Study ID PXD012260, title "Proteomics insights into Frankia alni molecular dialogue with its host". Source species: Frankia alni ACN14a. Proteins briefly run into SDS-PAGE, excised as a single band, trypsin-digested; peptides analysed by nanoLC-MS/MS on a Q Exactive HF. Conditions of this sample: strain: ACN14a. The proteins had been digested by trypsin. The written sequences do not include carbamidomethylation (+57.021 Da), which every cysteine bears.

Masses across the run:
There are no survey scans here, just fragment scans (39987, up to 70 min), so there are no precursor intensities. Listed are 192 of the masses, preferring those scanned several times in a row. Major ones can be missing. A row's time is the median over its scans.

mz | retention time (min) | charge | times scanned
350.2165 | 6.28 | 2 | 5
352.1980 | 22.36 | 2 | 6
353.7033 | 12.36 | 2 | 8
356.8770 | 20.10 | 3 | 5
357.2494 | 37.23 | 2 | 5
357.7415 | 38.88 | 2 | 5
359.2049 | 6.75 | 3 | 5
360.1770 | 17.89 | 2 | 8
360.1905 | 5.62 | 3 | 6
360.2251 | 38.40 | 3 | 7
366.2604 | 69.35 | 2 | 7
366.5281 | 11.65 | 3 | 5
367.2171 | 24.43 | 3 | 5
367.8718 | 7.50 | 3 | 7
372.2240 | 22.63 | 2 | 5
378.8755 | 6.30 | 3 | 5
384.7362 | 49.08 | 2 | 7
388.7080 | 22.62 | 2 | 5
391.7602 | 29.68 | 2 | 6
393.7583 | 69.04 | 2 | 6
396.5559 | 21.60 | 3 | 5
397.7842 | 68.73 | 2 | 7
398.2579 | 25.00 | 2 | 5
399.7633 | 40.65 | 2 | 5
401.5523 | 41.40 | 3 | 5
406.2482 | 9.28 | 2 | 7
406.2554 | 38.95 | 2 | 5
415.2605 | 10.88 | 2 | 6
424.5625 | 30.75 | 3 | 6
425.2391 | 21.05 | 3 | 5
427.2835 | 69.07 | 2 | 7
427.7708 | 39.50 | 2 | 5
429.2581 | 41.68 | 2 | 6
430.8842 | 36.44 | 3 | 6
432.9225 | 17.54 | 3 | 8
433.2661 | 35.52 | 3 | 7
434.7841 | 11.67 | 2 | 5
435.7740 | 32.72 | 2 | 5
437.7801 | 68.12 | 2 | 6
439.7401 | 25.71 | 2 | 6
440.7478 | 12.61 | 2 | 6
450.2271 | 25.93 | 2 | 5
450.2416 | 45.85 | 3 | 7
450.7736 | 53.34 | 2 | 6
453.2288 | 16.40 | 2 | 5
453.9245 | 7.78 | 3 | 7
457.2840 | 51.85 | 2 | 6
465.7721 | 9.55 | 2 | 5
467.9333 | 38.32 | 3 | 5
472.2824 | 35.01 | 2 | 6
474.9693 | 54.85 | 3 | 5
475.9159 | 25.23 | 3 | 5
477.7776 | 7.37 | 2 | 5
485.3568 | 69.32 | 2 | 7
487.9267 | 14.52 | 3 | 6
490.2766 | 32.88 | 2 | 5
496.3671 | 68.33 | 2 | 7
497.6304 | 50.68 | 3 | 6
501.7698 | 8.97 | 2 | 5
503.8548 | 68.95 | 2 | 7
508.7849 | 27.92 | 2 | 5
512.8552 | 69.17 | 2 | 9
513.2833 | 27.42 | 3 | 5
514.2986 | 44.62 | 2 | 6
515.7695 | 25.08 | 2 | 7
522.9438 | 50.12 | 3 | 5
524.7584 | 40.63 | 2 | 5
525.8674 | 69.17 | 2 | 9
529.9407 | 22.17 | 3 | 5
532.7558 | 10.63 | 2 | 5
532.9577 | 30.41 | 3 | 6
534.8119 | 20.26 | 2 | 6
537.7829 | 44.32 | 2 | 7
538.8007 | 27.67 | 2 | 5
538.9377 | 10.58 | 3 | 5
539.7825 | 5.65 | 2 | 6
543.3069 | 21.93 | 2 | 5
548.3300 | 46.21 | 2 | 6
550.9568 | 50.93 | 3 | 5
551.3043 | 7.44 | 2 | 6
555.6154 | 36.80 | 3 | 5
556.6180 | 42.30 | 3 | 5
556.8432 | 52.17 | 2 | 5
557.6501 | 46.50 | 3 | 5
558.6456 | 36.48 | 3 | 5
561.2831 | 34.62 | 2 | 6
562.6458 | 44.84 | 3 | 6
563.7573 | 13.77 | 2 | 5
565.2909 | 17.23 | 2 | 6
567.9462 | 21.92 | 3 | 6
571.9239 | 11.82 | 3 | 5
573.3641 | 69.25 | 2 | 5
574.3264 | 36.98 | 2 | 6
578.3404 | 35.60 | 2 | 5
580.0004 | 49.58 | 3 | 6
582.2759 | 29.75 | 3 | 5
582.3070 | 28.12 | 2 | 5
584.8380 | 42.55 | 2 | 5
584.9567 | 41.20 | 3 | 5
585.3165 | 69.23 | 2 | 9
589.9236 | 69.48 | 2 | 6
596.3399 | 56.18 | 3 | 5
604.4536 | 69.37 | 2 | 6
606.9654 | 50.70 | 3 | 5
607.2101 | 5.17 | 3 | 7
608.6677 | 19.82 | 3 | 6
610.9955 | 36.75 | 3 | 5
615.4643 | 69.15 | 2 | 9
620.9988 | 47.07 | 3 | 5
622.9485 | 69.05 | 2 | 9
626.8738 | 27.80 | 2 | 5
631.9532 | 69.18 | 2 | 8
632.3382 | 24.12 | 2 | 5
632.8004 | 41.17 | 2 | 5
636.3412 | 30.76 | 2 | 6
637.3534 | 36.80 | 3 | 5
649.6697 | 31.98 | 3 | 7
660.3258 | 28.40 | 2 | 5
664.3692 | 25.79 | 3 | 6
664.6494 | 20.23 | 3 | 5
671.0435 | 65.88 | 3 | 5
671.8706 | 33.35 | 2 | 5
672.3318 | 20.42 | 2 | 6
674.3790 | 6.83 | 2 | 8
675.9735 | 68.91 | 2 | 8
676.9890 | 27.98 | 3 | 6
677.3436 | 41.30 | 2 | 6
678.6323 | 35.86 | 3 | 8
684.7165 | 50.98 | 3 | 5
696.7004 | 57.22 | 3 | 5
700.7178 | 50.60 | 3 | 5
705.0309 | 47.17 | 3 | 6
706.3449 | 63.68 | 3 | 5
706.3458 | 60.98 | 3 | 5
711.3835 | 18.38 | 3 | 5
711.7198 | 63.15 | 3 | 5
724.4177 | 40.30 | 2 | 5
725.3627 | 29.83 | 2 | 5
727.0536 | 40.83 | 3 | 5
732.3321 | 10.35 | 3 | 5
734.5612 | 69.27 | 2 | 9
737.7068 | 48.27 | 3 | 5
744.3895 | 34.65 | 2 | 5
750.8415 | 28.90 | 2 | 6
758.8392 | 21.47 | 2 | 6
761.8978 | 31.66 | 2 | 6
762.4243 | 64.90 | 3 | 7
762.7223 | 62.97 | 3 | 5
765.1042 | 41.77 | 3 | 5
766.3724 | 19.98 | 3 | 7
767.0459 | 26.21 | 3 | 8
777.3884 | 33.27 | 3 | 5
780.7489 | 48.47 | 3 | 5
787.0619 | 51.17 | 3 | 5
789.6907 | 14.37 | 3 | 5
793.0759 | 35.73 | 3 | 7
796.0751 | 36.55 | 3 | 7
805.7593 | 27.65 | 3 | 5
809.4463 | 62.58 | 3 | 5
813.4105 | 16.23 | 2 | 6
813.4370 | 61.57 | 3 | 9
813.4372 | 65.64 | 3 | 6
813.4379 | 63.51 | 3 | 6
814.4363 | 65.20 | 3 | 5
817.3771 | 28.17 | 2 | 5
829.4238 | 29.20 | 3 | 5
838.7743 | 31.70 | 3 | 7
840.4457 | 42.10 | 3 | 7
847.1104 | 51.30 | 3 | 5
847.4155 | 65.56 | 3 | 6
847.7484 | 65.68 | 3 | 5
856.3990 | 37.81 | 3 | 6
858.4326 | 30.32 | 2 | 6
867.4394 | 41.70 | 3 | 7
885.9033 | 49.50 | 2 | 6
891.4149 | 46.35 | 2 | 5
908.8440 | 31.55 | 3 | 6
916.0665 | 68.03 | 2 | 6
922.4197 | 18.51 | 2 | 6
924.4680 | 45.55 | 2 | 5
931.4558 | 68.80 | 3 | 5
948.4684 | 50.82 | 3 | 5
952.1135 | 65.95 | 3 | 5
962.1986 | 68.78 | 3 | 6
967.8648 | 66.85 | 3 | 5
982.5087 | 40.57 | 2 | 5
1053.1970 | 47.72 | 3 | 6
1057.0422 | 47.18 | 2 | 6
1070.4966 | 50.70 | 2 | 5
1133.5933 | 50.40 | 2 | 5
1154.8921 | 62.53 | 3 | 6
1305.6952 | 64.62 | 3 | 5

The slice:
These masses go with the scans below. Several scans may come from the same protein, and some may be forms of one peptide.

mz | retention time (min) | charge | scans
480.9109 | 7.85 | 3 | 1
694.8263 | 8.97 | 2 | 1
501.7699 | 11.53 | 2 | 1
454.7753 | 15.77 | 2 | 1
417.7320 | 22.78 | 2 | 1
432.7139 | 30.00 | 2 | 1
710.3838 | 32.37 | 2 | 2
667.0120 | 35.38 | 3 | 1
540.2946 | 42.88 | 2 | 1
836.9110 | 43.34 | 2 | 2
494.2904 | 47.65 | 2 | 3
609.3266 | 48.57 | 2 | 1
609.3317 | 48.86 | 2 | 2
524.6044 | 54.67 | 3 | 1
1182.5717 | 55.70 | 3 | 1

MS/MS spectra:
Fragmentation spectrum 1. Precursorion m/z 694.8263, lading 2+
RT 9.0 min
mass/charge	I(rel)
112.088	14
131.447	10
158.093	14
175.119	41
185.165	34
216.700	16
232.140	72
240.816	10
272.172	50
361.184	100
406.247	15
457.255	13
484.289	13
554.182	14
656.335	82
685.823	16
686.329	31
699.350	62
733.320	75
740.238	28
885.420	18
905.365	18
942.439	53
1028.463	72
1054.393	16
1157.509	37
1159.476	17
Assignment: IVRDGDAGEDEGR
Posterior probability: 90%
Other candidates: nothing close
Assignments: 175.119 is y1 | 232.140 is y2 | 361.184 is y3 | 733.320 is y7 | 905.365 is y9 | 484.289 is b4 | 656.335 is b6 | 1028.463 is b10 | 1157.509 is b11 | 158.093 is y1-NH3 | 1159.476 is y11-NH3 | 185.165 is a2 | 685.823 is precursor-H2O++ | 112.088 is immonium R-NH3
Looks chimeric with: HADDDADSTGSAGGEGGQGQPR (3+, m/z 695.62): 272.172 is y2 | 457.255 is y4 | 554.182 is b5 | 699.350 is y7 | 885.420 is y9 | 942.439 is y10

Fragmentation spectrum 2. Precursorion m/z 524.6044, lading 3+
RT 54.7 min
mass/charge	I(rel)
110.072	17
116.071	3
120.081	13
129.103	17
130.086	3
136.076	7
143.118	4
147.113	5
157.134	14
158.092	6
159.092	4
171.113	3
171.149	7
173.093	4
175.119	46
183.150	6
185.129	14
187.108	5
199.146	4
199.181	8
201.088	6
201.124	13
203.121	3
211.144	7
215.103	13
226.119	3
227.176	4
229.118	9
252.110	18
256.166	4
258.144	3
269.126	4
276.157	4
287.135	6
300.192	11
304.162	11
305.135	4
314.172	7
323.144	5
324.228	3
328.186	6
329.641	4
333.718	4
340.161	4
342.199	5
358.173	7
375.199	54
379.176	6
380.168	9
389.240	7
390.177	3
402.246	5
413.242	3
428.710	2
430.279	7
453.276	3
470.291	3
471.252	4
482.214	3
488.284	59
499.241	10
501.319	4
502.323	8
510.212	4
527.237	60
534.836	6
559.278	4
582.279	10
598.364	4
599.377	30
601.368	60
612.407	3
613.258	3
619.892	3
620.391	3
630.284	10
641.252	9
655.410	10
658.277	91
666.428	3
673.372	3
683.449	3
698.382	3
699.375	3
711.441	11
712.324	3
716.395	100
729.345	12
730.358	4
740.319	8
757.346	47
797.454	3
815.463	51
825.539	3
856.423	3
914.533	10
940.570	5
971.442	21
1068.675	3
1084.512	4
Assignment: HNAGFMVVDLLAER
Posterior probability: 99%
Other candidates: nothing close
Assignments: 175.119 is y1 | 304.162 is y2 | 375.199 is y3 | 488.284 is y4 | 601.368 is y5 | 716.395 is y6 | 815.463 is y7 | 914.533 is y8 | 252.110 is b2 | 323.144 is b3 | 380.168 is b4 | 527.237 is b5 | 658.277 is b6 | 329.641 is b6++ | 757.346 is b7 | 379.176 is b7++ | 856.423 is b8 | 428.710 is b8++ | 971.442 is b9 | 158.092 is y1-NH3 | 287.135 is y2-NH3 | 358.173 is y3-NH3 | 471.252 is y4-NH3 | 698.382 is y6-H2O | 699.375 is y6-NH3 | 797.454 is y7-H2O | 305.135 is b3-H2O | 510.212 is b5-NH3 | 641.252 is b6-NH3 | 740.319 is b7-NH3 | 499.241 is a5 | 630.284 is a6 | 157.134 is int. LA-CO | 171.149 is int. VV-CO | 173.093 is int. AE-CO | 185.129 is int. LA | 187.108 is int. VD-CO | 199.146 is int. VV | 199.181 is int. LL-CO | 201.088 is int. AE | 201.124 is int. DL-CO | 215.103 is int. VD | 227.176 is int. LL | 229.118 is int. DL | 314.172 is int. VVD | 328.186 is int. VDL | 390.177 is int. NAGF | 413.242 is int. DLLA | 110.072 is immonium H | 120.081 is immonium F

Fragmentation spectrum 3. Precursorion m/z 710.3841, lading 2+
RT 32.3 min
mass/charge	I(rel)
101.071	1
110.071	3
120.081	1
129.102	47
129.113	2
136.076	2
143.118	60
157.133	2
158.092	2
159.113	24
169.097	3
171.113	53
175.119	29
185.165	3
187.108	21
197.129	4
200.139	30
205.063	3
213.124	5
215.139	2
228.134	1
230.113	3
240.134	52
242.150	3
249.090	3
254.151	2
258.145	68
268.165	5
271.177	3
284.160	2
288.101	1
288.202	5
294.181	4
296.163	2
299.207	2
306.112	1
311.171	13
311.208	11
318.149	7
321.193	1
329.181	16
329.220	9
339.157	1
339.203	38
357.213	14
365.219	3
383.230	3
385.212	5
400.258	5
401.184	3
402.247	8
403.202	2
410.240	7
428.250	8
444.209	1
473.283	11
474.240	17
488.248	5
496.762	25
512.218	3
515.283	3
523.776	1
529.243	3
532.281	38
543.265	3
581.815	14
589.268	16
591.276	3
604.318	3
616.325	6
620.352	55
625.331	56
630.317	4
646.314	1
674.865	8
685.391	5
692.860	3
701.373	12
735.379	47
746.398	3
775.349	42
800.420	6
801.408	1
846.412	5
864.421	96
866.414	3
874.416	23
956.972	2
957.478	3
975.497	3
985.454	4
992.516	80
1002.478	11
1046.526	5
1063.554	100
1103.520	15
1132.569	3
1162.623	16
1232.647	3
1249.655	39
Assignment: AVSVAKEDFANIR
Posterior probability: 99%
Other candidates: nothing close
Assignments: 175.119 is y1 | 288.202 is y2 | 402.247 is y3 | 473.283 is y4 | 620.352 is y5 | 735.379 is y6 | 864.421 is y7 | 992.516 is y8 | 496.762 is y8++ | 1063.554 is y9 | 532.281 is y9++ | 1162.623 is y10 | 581.815 is y10++ | 1249.655 is y11 | 625.331 is y11++ | 674.865 is y12++ | 171.113 is b2 | 258.145 is b3 | 357.213 is b4 | 428.250 is b5 | 685.391 is b7 | 800.420 is b8 | 474.240 is b9++ | 1132.569 is b11 | 158.092 is y1-NH3 | 271.177 is y2-NH3 | 846.412 is y7-H2O | 975.497 is y8-NH3 | 488.248 is y8-NH3++ | 1046.526 is y9-NH3 | 616.325 is y11-H2O++ | 240.134 is b3-H2O | 339.203 is b4-H2O | 410.240 is b5-H2O | 143.118 is a2 | 329.220 is a4 | 400.258 is a5 | 701.373 is precursor-H2O++ | 159.113 is int. VS-CO | 169.097 is int. VS-H2O | 187.108 is int. VS | 200.139 is int. AK | 228.134 is int. NI | 299.207 is int. VAK | 311.171 is int. AKE-H2O | 329.181 is int. AKE | 444.209 is int. AKED | 120.081 is immonium F | 129.113 is immonium R
Looks chimeric with: LGM(ox)TQVWDANNR (2+, m/z 710.84): 318.149 is b3 | 403.202 is y3 | 589.268 is y5 | 775.349 is y6 | 874.416 is y7 | 1002.478 is y8 | 1103.520 is y9

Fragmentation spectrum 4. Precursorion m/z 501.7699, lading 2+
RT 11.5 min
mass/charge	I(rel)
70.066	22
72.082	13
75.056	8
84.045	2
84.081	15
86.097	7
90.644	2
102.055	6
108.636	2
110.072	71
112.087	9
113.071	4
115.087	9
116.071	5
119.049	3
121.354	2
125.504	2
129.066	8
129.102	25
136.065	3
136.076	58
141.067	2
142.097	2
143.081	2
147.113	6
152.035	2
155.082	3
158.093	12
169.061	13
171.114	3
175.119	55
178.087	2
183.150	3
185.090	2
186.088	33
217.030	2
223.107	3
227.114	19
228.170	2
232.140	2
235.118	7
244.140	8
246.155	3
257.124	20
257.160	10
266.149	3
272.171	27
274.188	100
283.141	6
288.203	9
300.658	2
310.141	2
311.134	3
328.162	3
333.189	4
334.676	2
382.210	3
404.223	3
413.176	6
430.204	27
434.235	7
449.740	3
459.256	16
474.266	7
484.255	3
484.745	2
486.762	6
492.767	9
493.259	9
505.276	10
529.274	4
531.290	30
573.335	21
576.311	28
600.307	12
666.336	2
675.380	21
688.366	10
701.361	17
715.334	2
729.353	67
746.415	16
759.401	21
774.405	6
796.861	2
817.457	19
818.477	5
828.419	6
Assignment: SRADVAEVR
Posterior probability: 99%
Other candidates: nothing close
Assignments: 175.119 is y1 | 274.188 is y2 | 474.266 is y4 | 573.335 is y5 | 688.366 is y6 | 759.401 is y7 | 244.140 is b2 | 430.204 is b4 | 529.274 is b5 | 600.307 is b6 | 300.658 is b6++ | 729.353 is b7 | 828.419 is b8 | 158.093 is y1-NH3 | 257.160 is y2-NH3 | 449.740 is y8-NH3++ | 227.114 is b2-NH3 | 413.176 is b4-NH3 | 701.361 is a7 | 492.767 is precursor-H2O++ | 493.259 is precursor-NH3++ | 72.082 is immonium V | 84.045 is immonium E-H2O | 102.055 is immonium E | 112.087 is immonium R-NH3

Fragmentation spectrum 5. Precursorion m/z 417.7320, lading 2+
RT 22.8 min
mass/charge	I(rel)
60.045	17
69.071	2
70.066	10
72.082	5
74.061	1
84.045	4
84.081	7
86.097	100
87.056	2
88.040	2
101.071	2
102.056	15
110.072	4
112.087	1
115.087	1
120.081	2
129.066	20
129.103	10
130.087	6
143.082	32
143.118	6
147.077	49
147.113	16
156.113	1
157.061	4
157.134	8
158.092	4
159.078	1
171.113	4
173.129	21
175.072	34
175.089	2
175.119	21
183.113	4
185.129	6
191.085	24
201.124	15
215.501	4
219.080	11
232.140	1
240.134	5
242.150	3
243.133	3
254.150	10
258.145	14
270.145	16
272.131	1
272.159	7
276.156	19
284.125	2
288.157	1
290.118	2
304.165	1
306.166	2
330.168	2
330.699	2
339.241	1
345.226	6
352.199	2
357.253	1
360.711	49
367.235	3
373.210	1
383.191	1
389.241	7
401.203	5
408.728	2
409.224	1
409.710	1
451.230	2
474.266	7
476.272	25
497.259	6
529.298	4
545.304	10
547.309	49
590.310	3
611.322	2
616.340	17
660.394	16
Assignment: SSLASIEK
Posterior probability: 99%
Other candidates: nothing close
Assignments: 147.113 is y1 | 276.156 is y2 | 389.241 is y3 | 476.272 is y4 | 547.309 is y5 | 660.394 is y6 | 330.699 is y6++ | 175.072 is b2 | 288.157 is b3 | 129.103 is y1-H2O | 130.087 is y1-NH3 | 258.145 is y2-H2O | 529.298 is y5-H2O | 157.061 is b2-H2O | 270.145 is b3-H2O | 60.045 is a1 | 147.077 is a2 | 408.728 is precursor-H2O++ | 409.224 is precursor-NH3++ | 157.134 is int. LA-CO | 159.078 is int. AS | 173.129 is int. SL-CO | 183.113 is int. SL-H2O | 185.129 is int. LA | 201.124 is int. SL | 243.133 is int. IE | 254.150 is int. SLA-H2O | 272.159 is int. SLA | 330.168 is int. SIE | 401.203 is int. ASIE | 84.045 is immonium E-H2O | 84.081 is immonium K-NH3 | 86.097 is immonium L/I | 102.056 is immonium E
Looks chimeric with: SMAAEIGR (2+, m/z 417.71): 175.119 is y1 | 219.080 is b2 | 232.140 is y2 | 290.118 is b3 | 345.226 is y3 | 474.266 is y4 | 545.304 is y5 | 616.340 is y6

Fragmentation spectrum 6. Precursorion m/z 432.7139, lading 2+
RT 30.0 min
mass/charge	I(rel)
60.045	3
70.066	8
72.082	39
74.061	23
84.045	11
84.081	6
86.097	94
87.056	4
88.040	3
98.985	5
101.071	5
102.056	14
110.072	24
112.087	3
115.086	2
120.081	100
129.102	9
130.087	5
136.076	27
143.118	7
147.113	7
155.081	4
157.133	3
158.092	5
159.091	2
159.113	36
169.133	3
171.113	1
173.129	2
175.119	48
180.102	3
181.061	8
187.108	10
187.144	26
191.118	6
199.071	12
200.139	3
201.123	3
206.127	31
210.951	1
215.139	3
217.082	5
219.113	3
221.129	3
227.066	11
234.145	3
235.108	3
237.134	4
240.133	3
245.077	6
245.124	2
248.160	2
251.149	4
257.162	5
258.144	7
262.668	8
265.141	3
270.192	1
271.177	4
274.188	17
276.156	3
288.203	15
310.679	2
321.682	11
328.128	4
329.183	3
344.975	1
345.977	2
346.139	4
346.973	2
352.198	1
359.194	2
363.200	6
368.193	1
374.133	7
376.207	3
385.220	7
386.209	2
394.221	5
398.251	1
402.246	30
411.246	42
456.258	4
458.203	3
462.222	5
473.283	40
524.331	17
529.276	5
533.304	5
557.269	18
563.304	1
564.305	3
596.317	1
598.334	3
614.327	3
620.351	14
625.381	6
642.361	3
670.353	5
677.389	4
Compared with scan 3, the neutral mass is about 555.34 Da lighter. Recurring here: that scan's y1, y2, y3, y4 and y5. Shifted by that mass: that scan's b8 to 245.077 (b2 here).
Assignment: EDFANIR
Posterior probability: 99%
Other candidates: nothing close
Assignments: 175.119 is y1 | 288.203 is y2 | 402.246 is y3 | 473.283 is y4 | 620.351 is y5 | 310.679 is y5++ | 368.193 is y6++ | 245.077 is b2 | 158.092 is y1-NH3 | 270.192 is y2-H2O | 271.177 is y2-NH3 | 385.220 is y3-NH3 | 456.258 is y4-NH3 | 227.066 is b2-H2O | 374.133 is b3-H2O | 102.056 is a1 | 217.082 is a2 | 191.118 is int. FA-CO | 219.113 is int. FA | 84.045 is immonium E-H2O | 86.097 is immonium L/I | 87.056 is immonium N | 88.040 is immonium D | 112.087 is immonium R-NH3 | 120.081 is immonium F

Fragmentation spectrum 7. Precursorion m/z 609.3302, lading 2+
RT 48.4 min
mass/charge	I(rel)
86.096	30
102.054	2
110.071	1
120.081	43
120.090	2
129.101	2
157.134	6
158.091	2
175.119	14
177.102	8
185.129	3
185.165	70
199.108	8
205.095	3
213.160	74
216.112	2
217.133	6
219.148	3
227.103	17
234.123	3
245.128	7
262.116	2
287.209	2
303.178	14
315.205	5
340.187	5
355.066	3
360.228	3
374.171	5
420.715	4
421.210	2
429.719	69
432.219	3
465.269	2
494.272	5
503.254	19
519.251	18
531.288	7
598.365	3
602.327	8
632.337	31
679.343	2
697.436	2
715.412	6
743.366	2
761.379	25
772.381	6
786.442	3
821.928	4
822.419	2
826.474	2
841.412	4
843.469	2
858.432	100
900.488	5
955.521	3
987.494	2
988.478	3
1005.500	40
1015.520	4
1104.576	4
Assignment: IVFPELSEQR
Posterior probability: 99%
Other candidates: nothing close
Assignments: 175.119 is y1 | 303.178 is y2 | 432.219 is y3 | 519.251 is y4 | 632.337 is y5 | 761.379 is y6 | 858.432 is y7 | 429.719 is y7++ | 1005.500 is y8 | 503.254 is y8++ | 1104.576 is y9 | 213.160 is b2 | 360.228 is b3 | 786.442 is b7 | 158.091 is y1-NH3 | 743.366 is y6-H2O | 841.412 is y7-NH3 | 420.715 is y7-H2O++ | 421.210 is y7-NH3++ | 987.494 is y8-H2O | 988.478 is y8-NH3 | 185.165 is a2 | 199.108 is int. PE-CO | 217.133 is int. FP-CO | 227.103 is int. PE | 245.128 is int. FP | 340.187 is int. PEL | 374.171 is int. FPE | 86.096 is immonium L/I | 102.054 is immonium E | 120.081 is immonium F
Looks chimeric with: GFDGGALAGLADR (2+, m/z 610.31): 205.095 is b2 | 531.288 is y5 | 602.327 is y6 | 715.412 is y7 | 843.469 is y9 | 900.488 is y10 | 1015.520 is y11

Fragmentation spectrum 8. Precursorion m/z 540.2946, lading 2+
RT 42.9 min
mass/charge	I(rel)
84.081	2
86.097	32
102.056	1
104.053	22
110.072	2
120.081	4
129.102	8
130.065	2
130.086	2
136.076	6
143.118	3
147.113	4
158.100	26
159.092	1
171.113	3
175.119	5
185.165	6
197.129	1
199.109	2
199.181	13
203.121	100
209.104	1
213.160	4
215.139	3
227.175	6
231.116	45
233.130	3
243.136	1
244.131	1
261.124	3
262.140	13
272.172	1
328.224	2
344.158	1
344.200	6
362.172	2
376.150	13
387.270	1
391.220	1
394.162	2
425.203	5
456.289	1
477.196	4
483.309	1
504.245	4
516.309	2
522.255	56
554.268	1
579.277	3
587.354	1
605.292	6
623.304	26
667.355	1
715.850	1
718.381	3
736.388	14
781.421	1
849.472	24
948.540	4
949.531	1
Assignment: MVIITPYDK
Posterior probability: 99%
Other candidates: nothing close
Assignments: 147.113 is y1 | 262.140 is y2 | 425.203 is y3 | 522.255 is y4 | 623.304 is y5 | 736.388 is y6 | 849.472 is y7 | 948.540 is y8 | 231.116 is b2 | 344.200 is b3 | 129.102 is y1-H2O | 130.086 is y1-NH3 | 244.131 is y2-H2O | 504.245 is y4-H2O | 605.292 is y5-H2O | 718.381 is y6-H2O | 203.121 is a2 | 171.113 is int. TP-CO | 185.165 is int. VI-CO | 197.129 is int. IT-H2O | 199.109 is int. TP | 199.181 is int. II-CO | 213.160 is int. VI | 215.139 is int. IT | 227.175 is int. II | 233.130 is int. PY-CO | 261.124 is int. PY | 328.224 is int. IIT | 344.158 is int. TPY-H2O | 362.172 is int. TPY | 376.150 is int. PYD | 477.196 is int. TPYD | 84.081 is immonium K-NH3 | 86.097 is immonium L/I | 104.053 is immonium M | 136.076 is immonium Y

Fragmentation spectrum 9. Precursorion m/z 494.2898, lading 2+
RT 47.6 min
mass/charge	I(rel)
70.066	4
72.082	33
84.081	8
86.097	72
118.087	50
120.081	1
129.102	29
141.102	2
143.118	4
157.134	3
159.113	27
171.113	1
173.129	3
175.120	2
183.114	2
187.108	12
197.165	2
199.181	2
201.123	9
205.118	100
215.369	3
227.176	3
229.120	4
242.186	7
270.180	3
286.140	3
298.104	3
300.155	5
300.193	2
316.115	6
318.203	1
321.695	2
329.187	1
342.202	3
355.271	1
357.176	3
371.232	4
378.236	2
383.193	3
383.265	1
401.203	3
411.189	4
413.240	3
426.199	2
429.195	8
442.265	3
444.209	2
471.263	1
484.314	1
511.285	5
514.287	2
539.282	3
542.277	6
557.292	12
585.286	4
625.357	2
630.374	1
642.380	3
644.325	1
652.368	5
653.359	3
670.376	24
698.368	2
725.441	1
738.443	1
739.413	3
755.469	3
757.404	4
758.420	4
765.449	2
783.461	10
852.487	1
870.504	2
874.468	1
Assignment: LKEADLLSV
Posterior probability: 99%
Other candidates: nothing close
Assignments: 118.087 is y1 | 205.118 is y2 | 318.203 is y3 | 242.186 is b2 | 371.232 is b3 | 442.265 is b4 | 557.292 is b5 | 670.376 is b6 | 783.461 is b7 | 870.504 is b8 | 187.108 is y2-H2O | 300.193 is y3-H2O | 539.282 is b5-H2O | 652.368 is b6-H2O | 653.359 is b6-NH3 | 765.449 is b7-H2O | 852.487 is b8-H2O | 642.380 is a6 | 755.469 is a7 | 173.129 is int. LS-CO | 183.114 is int. LS-H2O | 199.181 is int. LL-CO | 201.123 is int. LS | 227.176 is int. LL | 229.120 is int. DL | 298.104 is int. EAD-H2O | 300.155 is int. ADL | 316.115 is int. EAD | 342.202 is int. DLL | 413.240 is int. ADLL | 429.195 is int. EADL | 444.209 is int. KEAD | 72.082 is immonium V | 84.081 is immonium K-NH3 | 86.097 is immonium L/I

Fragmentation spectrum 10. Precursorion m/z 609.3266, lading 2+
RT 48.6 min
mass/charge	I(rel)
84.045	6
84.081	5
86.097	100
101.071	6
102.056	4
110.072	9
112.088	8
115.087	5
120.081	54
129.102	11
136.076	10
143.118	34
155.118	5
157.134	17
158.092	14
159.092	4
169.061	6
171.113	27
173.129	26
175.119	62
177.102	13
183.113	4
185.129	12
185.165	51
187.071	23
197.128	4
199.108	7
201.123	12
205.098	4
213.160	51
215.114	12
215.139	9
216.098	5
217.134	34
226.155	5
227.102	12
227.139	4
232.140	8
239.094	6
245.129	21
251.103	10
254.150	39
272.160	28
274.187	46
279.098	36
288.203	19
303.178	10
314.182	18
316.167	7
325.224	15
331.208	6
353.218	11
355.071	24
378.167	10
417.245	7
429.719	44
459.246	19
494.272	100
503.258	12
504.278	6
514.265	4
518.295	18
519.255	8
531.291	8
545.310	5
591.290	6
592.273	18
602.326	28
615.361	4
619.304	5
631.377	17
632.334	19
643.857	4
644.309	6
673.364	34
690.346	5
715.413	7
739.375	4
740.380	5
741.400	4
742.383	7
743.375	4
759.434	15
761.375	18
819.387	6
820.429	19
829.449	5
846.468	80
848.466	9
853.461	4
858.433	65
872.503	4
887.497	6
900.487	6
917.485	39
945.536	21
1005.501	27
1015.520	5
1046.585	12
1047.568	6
Same precursor as scan 7 and at about the same time. The peaks in common include that scan's y2, y4, y5, y6, y7, y7++, y8 and y8++.
Assignment: IVFPELSEQR
Posterior probability: 90%
Other candidates: nothing close
Assignments: 175.119 is y1 | 303.178 is y2 | 519.255 is y4 | 632.334 is y5 | 761.375 is y6 | 858.433 is y7 | 429.719 is y7++ | 1005.501 is y8 | 503.258 is y8++ | 213.160 is b2 | 158.092 is y1-NH3 | 743.375 is y6-H2O | 185.165 is a2 | 84.045 is immonium E-H2O | 86.097 is immonium L/I | 101.071 is immonium Q | 102.056 is immonium E | 112.088 is immonium R-NH3 | 120.081 is immonium F
Looks chimeric with: GLTVSQLTELR (2+, m/z 608.85): 171.113 is b2 | 272.160 is b3 | 288.203 is y2 | 417.245 is y3 | 518.295 is y4 | 631.377 is y5 | 759.434 is y6 | 846.468 is y7 | 945.536 is y8 | 1046.585 is y9

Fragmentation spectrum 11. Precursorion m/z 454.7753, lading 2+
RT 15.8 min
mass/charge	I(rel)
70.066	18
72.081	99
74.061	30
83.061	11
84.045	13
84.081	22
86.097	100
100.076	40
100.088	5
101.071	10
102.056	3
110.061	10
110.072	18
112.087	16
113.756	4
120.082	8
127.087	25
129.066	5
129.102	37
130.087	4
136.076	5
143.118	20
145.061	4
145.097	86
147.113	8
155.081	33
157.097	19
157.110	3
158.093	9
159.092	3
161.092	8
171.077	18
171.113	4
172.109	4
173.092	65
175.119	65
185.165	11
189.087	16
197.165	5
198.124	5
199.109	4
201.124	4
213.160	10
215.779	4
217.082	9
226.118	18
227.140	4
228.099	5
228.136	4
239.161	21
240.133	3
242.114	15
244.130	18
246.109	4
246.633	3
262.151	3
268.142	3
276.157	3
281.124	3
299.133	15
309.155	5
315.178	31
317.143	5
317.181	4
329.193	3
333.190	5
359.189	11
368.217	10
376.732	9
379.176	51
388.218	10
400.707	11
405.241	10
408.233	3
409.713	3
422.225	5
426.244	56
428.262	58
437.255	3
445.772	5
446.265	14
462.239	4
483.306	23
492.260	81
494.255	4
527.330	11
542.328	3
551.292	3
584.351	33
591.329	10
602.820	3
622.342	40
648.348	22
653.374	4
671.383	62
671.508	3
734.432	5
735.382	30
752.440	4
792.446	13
Assignment: VGIGRPPGR
Posterior probability: 99%
Other candidates: nothing close
Assignments: 175.119 is y1 | 329.193 is y3 | 426.244 is y4 | 376.732 is y7++ | 405.241 is y8++ | 157.097 is b2 | 483.306 is b5 | 734.432 is b8 | 157.110 is y1-H2O | 158.093 is y1-NH3 | 408.233 is y4-H2O | 622.342 is y6-NH3 | 368.217 is y7-NH3++ | 792.446 is y8-NH3 | 129.102 is a2 | 445.772 is precursor-H2O++ | 446.265 is precursor-NH3++ | 228.136 is int. GIG | 70.066 is immonium P | 72.081 is immonium V | 86.097 is immonium L/I | 112.087 is immonium R-NH3

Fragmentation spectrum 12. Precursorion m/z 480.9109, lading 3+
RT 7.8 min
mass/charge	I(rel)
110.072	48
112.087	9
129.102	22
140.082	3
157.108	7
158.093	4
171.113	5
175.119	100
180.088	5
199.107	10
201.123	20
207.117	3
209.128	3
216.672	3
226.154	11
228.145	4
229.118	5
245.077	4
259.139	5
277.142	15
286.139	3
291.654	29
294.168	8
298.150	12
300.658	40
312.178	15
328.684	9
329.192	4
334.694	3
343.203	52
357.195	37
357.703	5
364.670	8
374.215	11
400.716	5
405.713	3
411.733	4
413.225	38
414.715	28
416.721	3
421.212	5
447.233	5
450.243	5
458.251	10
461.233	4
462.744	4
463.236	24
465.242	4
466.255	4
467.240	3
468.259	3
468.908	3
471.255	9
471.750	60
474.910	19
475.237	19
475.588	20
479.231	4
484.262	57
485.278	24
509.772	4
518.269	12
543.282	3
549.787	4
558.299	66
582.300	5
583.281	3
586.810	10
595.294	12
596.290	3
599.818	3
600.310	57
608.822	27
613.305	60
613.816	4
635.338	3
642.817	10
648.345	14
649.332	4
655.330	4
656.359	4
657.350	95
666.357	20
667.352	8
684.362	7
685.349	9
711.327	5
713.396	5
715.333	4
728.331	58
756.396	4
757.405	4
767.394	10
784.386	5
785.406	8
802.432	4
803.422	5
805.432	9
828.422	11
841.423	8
Assignment: RAEKDLDEATHR
Posterior probability: 99%
Other candidates: nothing close
Assignments: 175.119 is y1 | 312.178 is y2 | 413.225 is y3 | 207.117 is y3++ | 484.262 is y4 | 613.305 is y5 | 728.331 is y6 | 364.670 is y6++ | 841.423 is y7 | 421.212 is y7++ | 642.817 is y11++ | 228.145 is b2 | 485.278 is b4 | 600.310 is b5 | 300.658 is b5++ | 713.396 is b6 | 828.422 is b7 | 414.715 is b7++ | 479.231 is b8++ | 157.108 is y1-H2O | 158.093 is y1-NH3 | 294.168 is y2-H2O | 466.255 is y4-H2O | 467.240 is y4-NH3 | 595.294 is y5-H2O | 298.150 is y5-H2O++ | 468.259 is b4-NH3 | 582.300 is b5-H2O | 583.281 is b5-NH3 | 291.654 is b5-H2O++ | 405.713 is b7-H2O++ | 329.192 is a3 | 474.910 is precursor-H2O+++ | 475.237 is precursor-NH3+++ | 201.123 is int. DL-CO | 229.118 is int. DL | 245.077 is int. DE | 110.072 is immonium H | 112.087 is immonium R-NH3

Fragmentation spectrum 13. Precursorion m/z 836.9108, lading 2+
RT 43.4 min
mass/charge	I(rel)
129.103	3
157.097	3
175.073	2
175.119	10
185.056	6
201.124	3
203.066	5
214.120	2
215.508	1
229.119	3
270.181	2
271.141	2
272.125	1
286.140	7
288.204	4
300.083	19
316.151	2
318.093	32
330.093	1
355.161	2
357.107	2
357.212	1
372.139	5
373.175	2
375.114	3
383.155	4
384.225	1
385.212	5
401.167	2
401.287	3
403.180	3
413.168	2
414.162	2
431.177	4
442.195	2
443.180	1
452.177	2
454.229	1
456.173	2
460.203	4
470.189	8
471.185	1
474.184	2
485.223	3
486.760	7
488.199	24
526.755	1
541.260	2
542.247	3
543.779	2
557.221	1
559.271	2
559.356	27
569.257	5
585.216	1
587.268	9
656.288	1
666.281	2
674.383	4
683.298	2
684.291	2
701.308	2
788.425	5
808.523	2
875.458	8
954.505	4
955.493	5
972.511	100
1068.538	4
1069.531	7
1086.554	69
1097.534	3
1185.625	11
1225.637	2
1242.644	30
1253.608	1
Assignment: DSDLGVNPSNDGTIIR
Posterior probability: 99%
Other candidates: nothing close
Assignments: 175.119 is y1 | 288.204 is y2 | 401.287 is y3 | 559.356 is y5 | 674.383 is y6 | 788.425 is y7 | 875.458 is y8 | 972.511 is y9 | 486.760 is y9++ | 1086.554 is y10 | 543.779 is y10++ | 1185.625 is y11 | 1242.644 is y12 | 203.066 is b2 | 318.093 is b3 | 431.177 is b4 | 488.199 is b5 | 587.268 is b6 | 701.308 is b7 | 954.505 is y9-H2O | 955.493 is y9-NH3 | 1068.538 is y10-H2O | 1069.531 is y10-NH3 | 185.056 is b2-H2O | 300.083 is b3-H2O | 413.168 is b4-H2O | 470.189 is b5-H2O | 569.257 is b6-H2O | 683.298 is b7-H2O | 175.073 is a2 | 403.180 is a4 | 460.203 is a5 | 559.271 is a6 | 129.103 is int. GV-CO | 157.097 is int. GV | 201.124 is int. DL-CO | 214.120 is int. VN | 229.119 is int. DL | 270.181 is int. LGV | 271.141 is int. GVN | 286.140 is int. DLG | 316.151 is int. SDL | 373.175 is int. SDLG | 384.225 is int. LGVN | 414.162 is int. PSND | 471.185 is int. PSNDG

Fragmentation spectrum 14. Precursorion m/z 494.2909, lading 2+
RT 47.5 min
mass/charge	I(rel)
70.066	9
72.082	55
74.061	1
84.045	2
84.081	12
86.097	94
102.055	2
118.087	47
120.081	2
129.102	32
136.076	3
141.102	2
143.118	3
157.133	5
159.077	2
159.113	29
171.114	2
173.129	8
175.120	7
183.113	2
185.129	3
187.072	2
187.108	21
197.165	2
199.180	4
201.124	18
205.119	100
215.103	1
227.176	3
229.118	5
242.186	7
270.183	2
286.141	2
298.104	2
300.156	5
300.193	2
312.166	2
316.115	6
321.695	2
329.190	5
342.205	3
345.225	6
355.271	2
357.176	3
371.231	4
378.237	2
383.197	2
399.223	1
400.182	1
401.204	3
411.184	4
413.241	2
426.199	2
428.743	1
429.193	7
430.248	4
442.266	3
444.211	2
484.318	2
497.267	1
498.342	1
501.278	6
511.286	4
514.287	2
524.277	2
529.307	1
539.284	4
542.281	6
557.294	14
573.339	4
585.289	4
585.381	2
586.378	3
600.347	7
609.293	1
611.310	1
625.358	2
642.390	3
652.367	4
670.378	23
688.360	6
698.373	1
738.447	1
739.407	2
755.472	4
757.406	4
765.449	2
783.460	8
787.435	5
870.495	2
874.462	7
The same precursor as scan 9 and at about the same time. Recurring here: that scan's b3, b4, b5, b6, b7, b8, y1 and y2.
Assignment: LKEADLLSV
Posterior probability: 99%
Other candidates: nothing close
Assignments: 118.087 is y1 | 205.119 is y2 | 242.186 is b2 | 371.231 is b3 | 442.266 is b4 | 557.294 is b5 | 670.378 is b6 | 783.460 is b7 | 870.495 is b8 | 187.108 is y2-H2O | 300.193 is y3-H2O | 428.743 is y8-H2O++ | 539.284 is b5-H2O | 652.367 is b6-H2O | 765.449 is b7-H2O | 755.472 is a7 | 159.077 is int. AD-CO | 187.072 is int. AD | 199.180 is int. LL-CO | 227.176 is int. LL | 229.118 is int. DL | 298.104 is int. EAD-H2O | 300.156 is int. ADL | 316.115 is int. EAD | 342.205 is int. DLL | 413.241 is int. ADLL | 444.211 is int. KEAD | 72.082 is immonium V | 84.045 is immonium E-H2O | 84.081 is immonium K-NH3 | 86.097 is immonium L/I | 102.055 is immonium E
Looks chimeric with: ISVDLDGLR (2+, m/z 494.28): 175.120 is y1 | 201.124 is b2 | 345.225 is y3 | 573.339 is y5 | 688.360 is y6 | 787.435 is y7 | 874.462 is y8

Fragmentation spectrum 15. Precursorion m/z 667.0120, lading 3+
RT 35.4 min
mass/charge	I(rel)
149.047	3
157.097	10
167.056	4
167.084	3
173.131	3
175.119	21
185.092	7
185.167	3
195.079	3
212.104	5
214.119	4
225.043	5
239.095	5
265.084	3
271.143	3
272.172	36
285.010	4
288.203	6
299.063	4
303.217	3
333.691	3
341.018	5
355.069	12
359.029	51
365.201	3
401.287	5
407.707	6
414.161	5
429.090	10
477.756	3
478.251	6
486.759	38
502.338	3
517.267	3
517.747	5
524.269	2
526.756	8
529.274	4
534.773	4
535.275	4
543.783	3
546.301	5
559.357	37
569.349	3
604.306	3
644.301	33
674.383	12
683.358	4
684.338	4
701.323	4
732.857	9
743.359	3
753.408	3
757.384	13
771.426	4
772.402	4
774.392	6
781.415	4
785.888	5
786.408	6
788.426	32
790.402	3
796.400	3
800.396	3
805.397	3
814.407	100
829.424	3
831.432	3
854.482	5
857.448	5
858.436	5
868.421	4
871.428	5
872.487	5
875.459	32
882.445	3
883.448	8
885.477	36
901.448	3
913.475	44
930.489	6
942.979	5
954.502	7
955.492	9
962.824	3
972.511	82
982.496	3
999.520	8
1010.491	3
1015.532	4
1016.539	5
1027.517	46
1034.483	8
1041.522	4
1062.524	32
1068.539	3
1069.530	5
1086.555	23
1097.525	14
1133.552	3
Relative to scan 13, the neutral mass is about 326.21 Da heavier. The peaks in common include scan 13's y5, y6, y7, y8, y9, y9++, y10 and y10++. Shifted by that mass: scan 13's b2 to 529.274 (b5 here), b3 to 644.301 (b6 here), b4 to 757.384 (b7 here), b5 to 814.407 (b8 here), b6 to 913.475 (b9 here).
Assignment: AVRDSDLGVNPSNDGTIIR
Posterior probability: 99%
Other candidates: nothing close
Assignments: 175.119 is y1 | 288.203 is y2 | 401.287 is y3 | 502.338 is y4 | 559.357 is y5 | 674.383 is y6 | 788.426 is y7 | 875.459 is y8 | 972.511 is y9 | 486.759 is y9++ | 1086.555 is y10 | 543.783 is y10++ | 529.274 is b5 | 644.301 is b6 | 757.384 is b7 | 814.407 is b8 | 407.707 is b8++ | 913.475 is b9 | 1027.517 is b10 | 857.448 is y8-H2O | 858.436 is y8-NH3 | 954.502 is y9-H2O | 955.492 is y9-NH3 | 477.756 is y9-H2O++ | 478.251 is y9-NH3++ | 1068.539 is y10-H2O | 1069.530 is y10-NH3 | 534.773 is y10-H2O++ | 796.400 is b8-H2O | 1010.491 is b10-NH3 | 786.408 is a8 | 885.477 is a9 | 999.520 is a10 | 157.097 is int. GV | 185.092 is int. PS | 212.104 is int. NP | 214.119 is int. VN | 271.143 is int. GVN | 414.161 is int. PSND | 535.275 is y10-H2O++ isotope

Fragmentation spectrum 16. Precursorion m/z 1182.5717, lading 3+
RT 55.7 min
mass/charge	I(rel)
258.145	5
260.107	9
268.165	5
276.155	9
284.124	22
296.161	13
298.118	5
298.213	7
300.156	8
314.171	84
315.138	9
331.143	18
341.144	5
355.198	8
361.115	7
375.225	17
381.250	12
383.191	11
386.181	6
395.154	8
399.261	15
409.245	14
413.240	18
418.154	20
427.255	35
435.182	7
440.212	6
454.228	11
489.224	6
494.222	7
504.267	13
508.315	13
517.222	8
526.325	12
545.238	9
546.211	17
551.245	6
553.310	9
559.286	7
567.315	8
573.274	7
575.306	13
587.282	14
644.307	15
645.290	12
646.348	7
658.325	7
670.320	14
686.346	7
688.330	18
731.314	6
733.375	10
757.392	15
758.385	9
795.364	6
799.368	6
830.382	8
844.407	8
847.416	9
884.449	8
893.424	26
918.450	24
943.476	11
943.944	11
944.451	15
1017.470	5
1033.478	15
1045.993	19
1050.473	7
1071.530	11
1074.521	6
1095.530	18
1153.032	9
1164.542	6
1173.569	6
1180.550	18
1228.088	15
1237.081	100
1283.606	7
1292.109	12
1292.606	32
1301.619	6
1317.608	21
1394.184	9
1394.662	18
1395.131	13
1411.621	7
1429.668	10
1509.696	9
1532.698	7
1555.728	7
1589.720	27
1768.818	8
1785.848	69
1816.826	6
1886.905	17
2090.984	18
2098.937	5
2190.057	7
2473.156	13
Assignment: no confident match

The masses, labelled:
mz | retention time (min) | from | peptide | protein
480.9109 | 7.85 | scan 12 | RAEKDLDEATHR | frr
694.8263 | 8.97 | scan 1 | IVRDGDAGEDEGR | frr
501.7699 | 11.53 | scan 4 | SRADVAEVR | pth
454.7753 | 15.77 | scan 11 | VGIGRPPGR | pth
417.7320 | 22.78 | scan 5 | SSLASIEK | frr
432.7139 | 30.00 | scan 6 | EDFANIR | frr
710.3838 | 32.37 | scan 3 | AVSVAKEDFANIR | frr
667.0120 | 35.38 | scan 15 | AVRDSDLGVNPSNDGTIIR | frr
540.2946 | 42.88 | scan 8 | MVIITPYDK | frr
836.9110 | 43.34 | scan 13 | DSDLGVNPSNDGTIIR | frr
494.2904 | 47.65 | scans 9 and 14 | LKEADLLSV | frr
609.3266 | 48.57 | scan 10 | IVFPELSEQR | frr
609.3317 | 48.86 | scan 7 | IVFPELSEQR | frr
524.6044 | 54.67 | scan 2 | HNAGFMVVDLLAER | pth
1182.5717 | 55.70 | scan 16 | unknown | -

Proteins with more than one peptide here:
- Scans 1, 3, 5, 6, 7, 8, 9, 10, 12, 13, 14 and 15: 10 peptides of Ribosome-recycling factor (frr, Q0RDQ6). These scans cover residues 16-28, 64-109, 142-166 and 177-185 of its 185 residues.
- Scans 2, 4 and 11: 3 peptides of Peptidyl-tRNA hydrolase (pth, Q0RCD6). These scans cover residues 28-41, 51-59 and 140-148 of its 197 residues.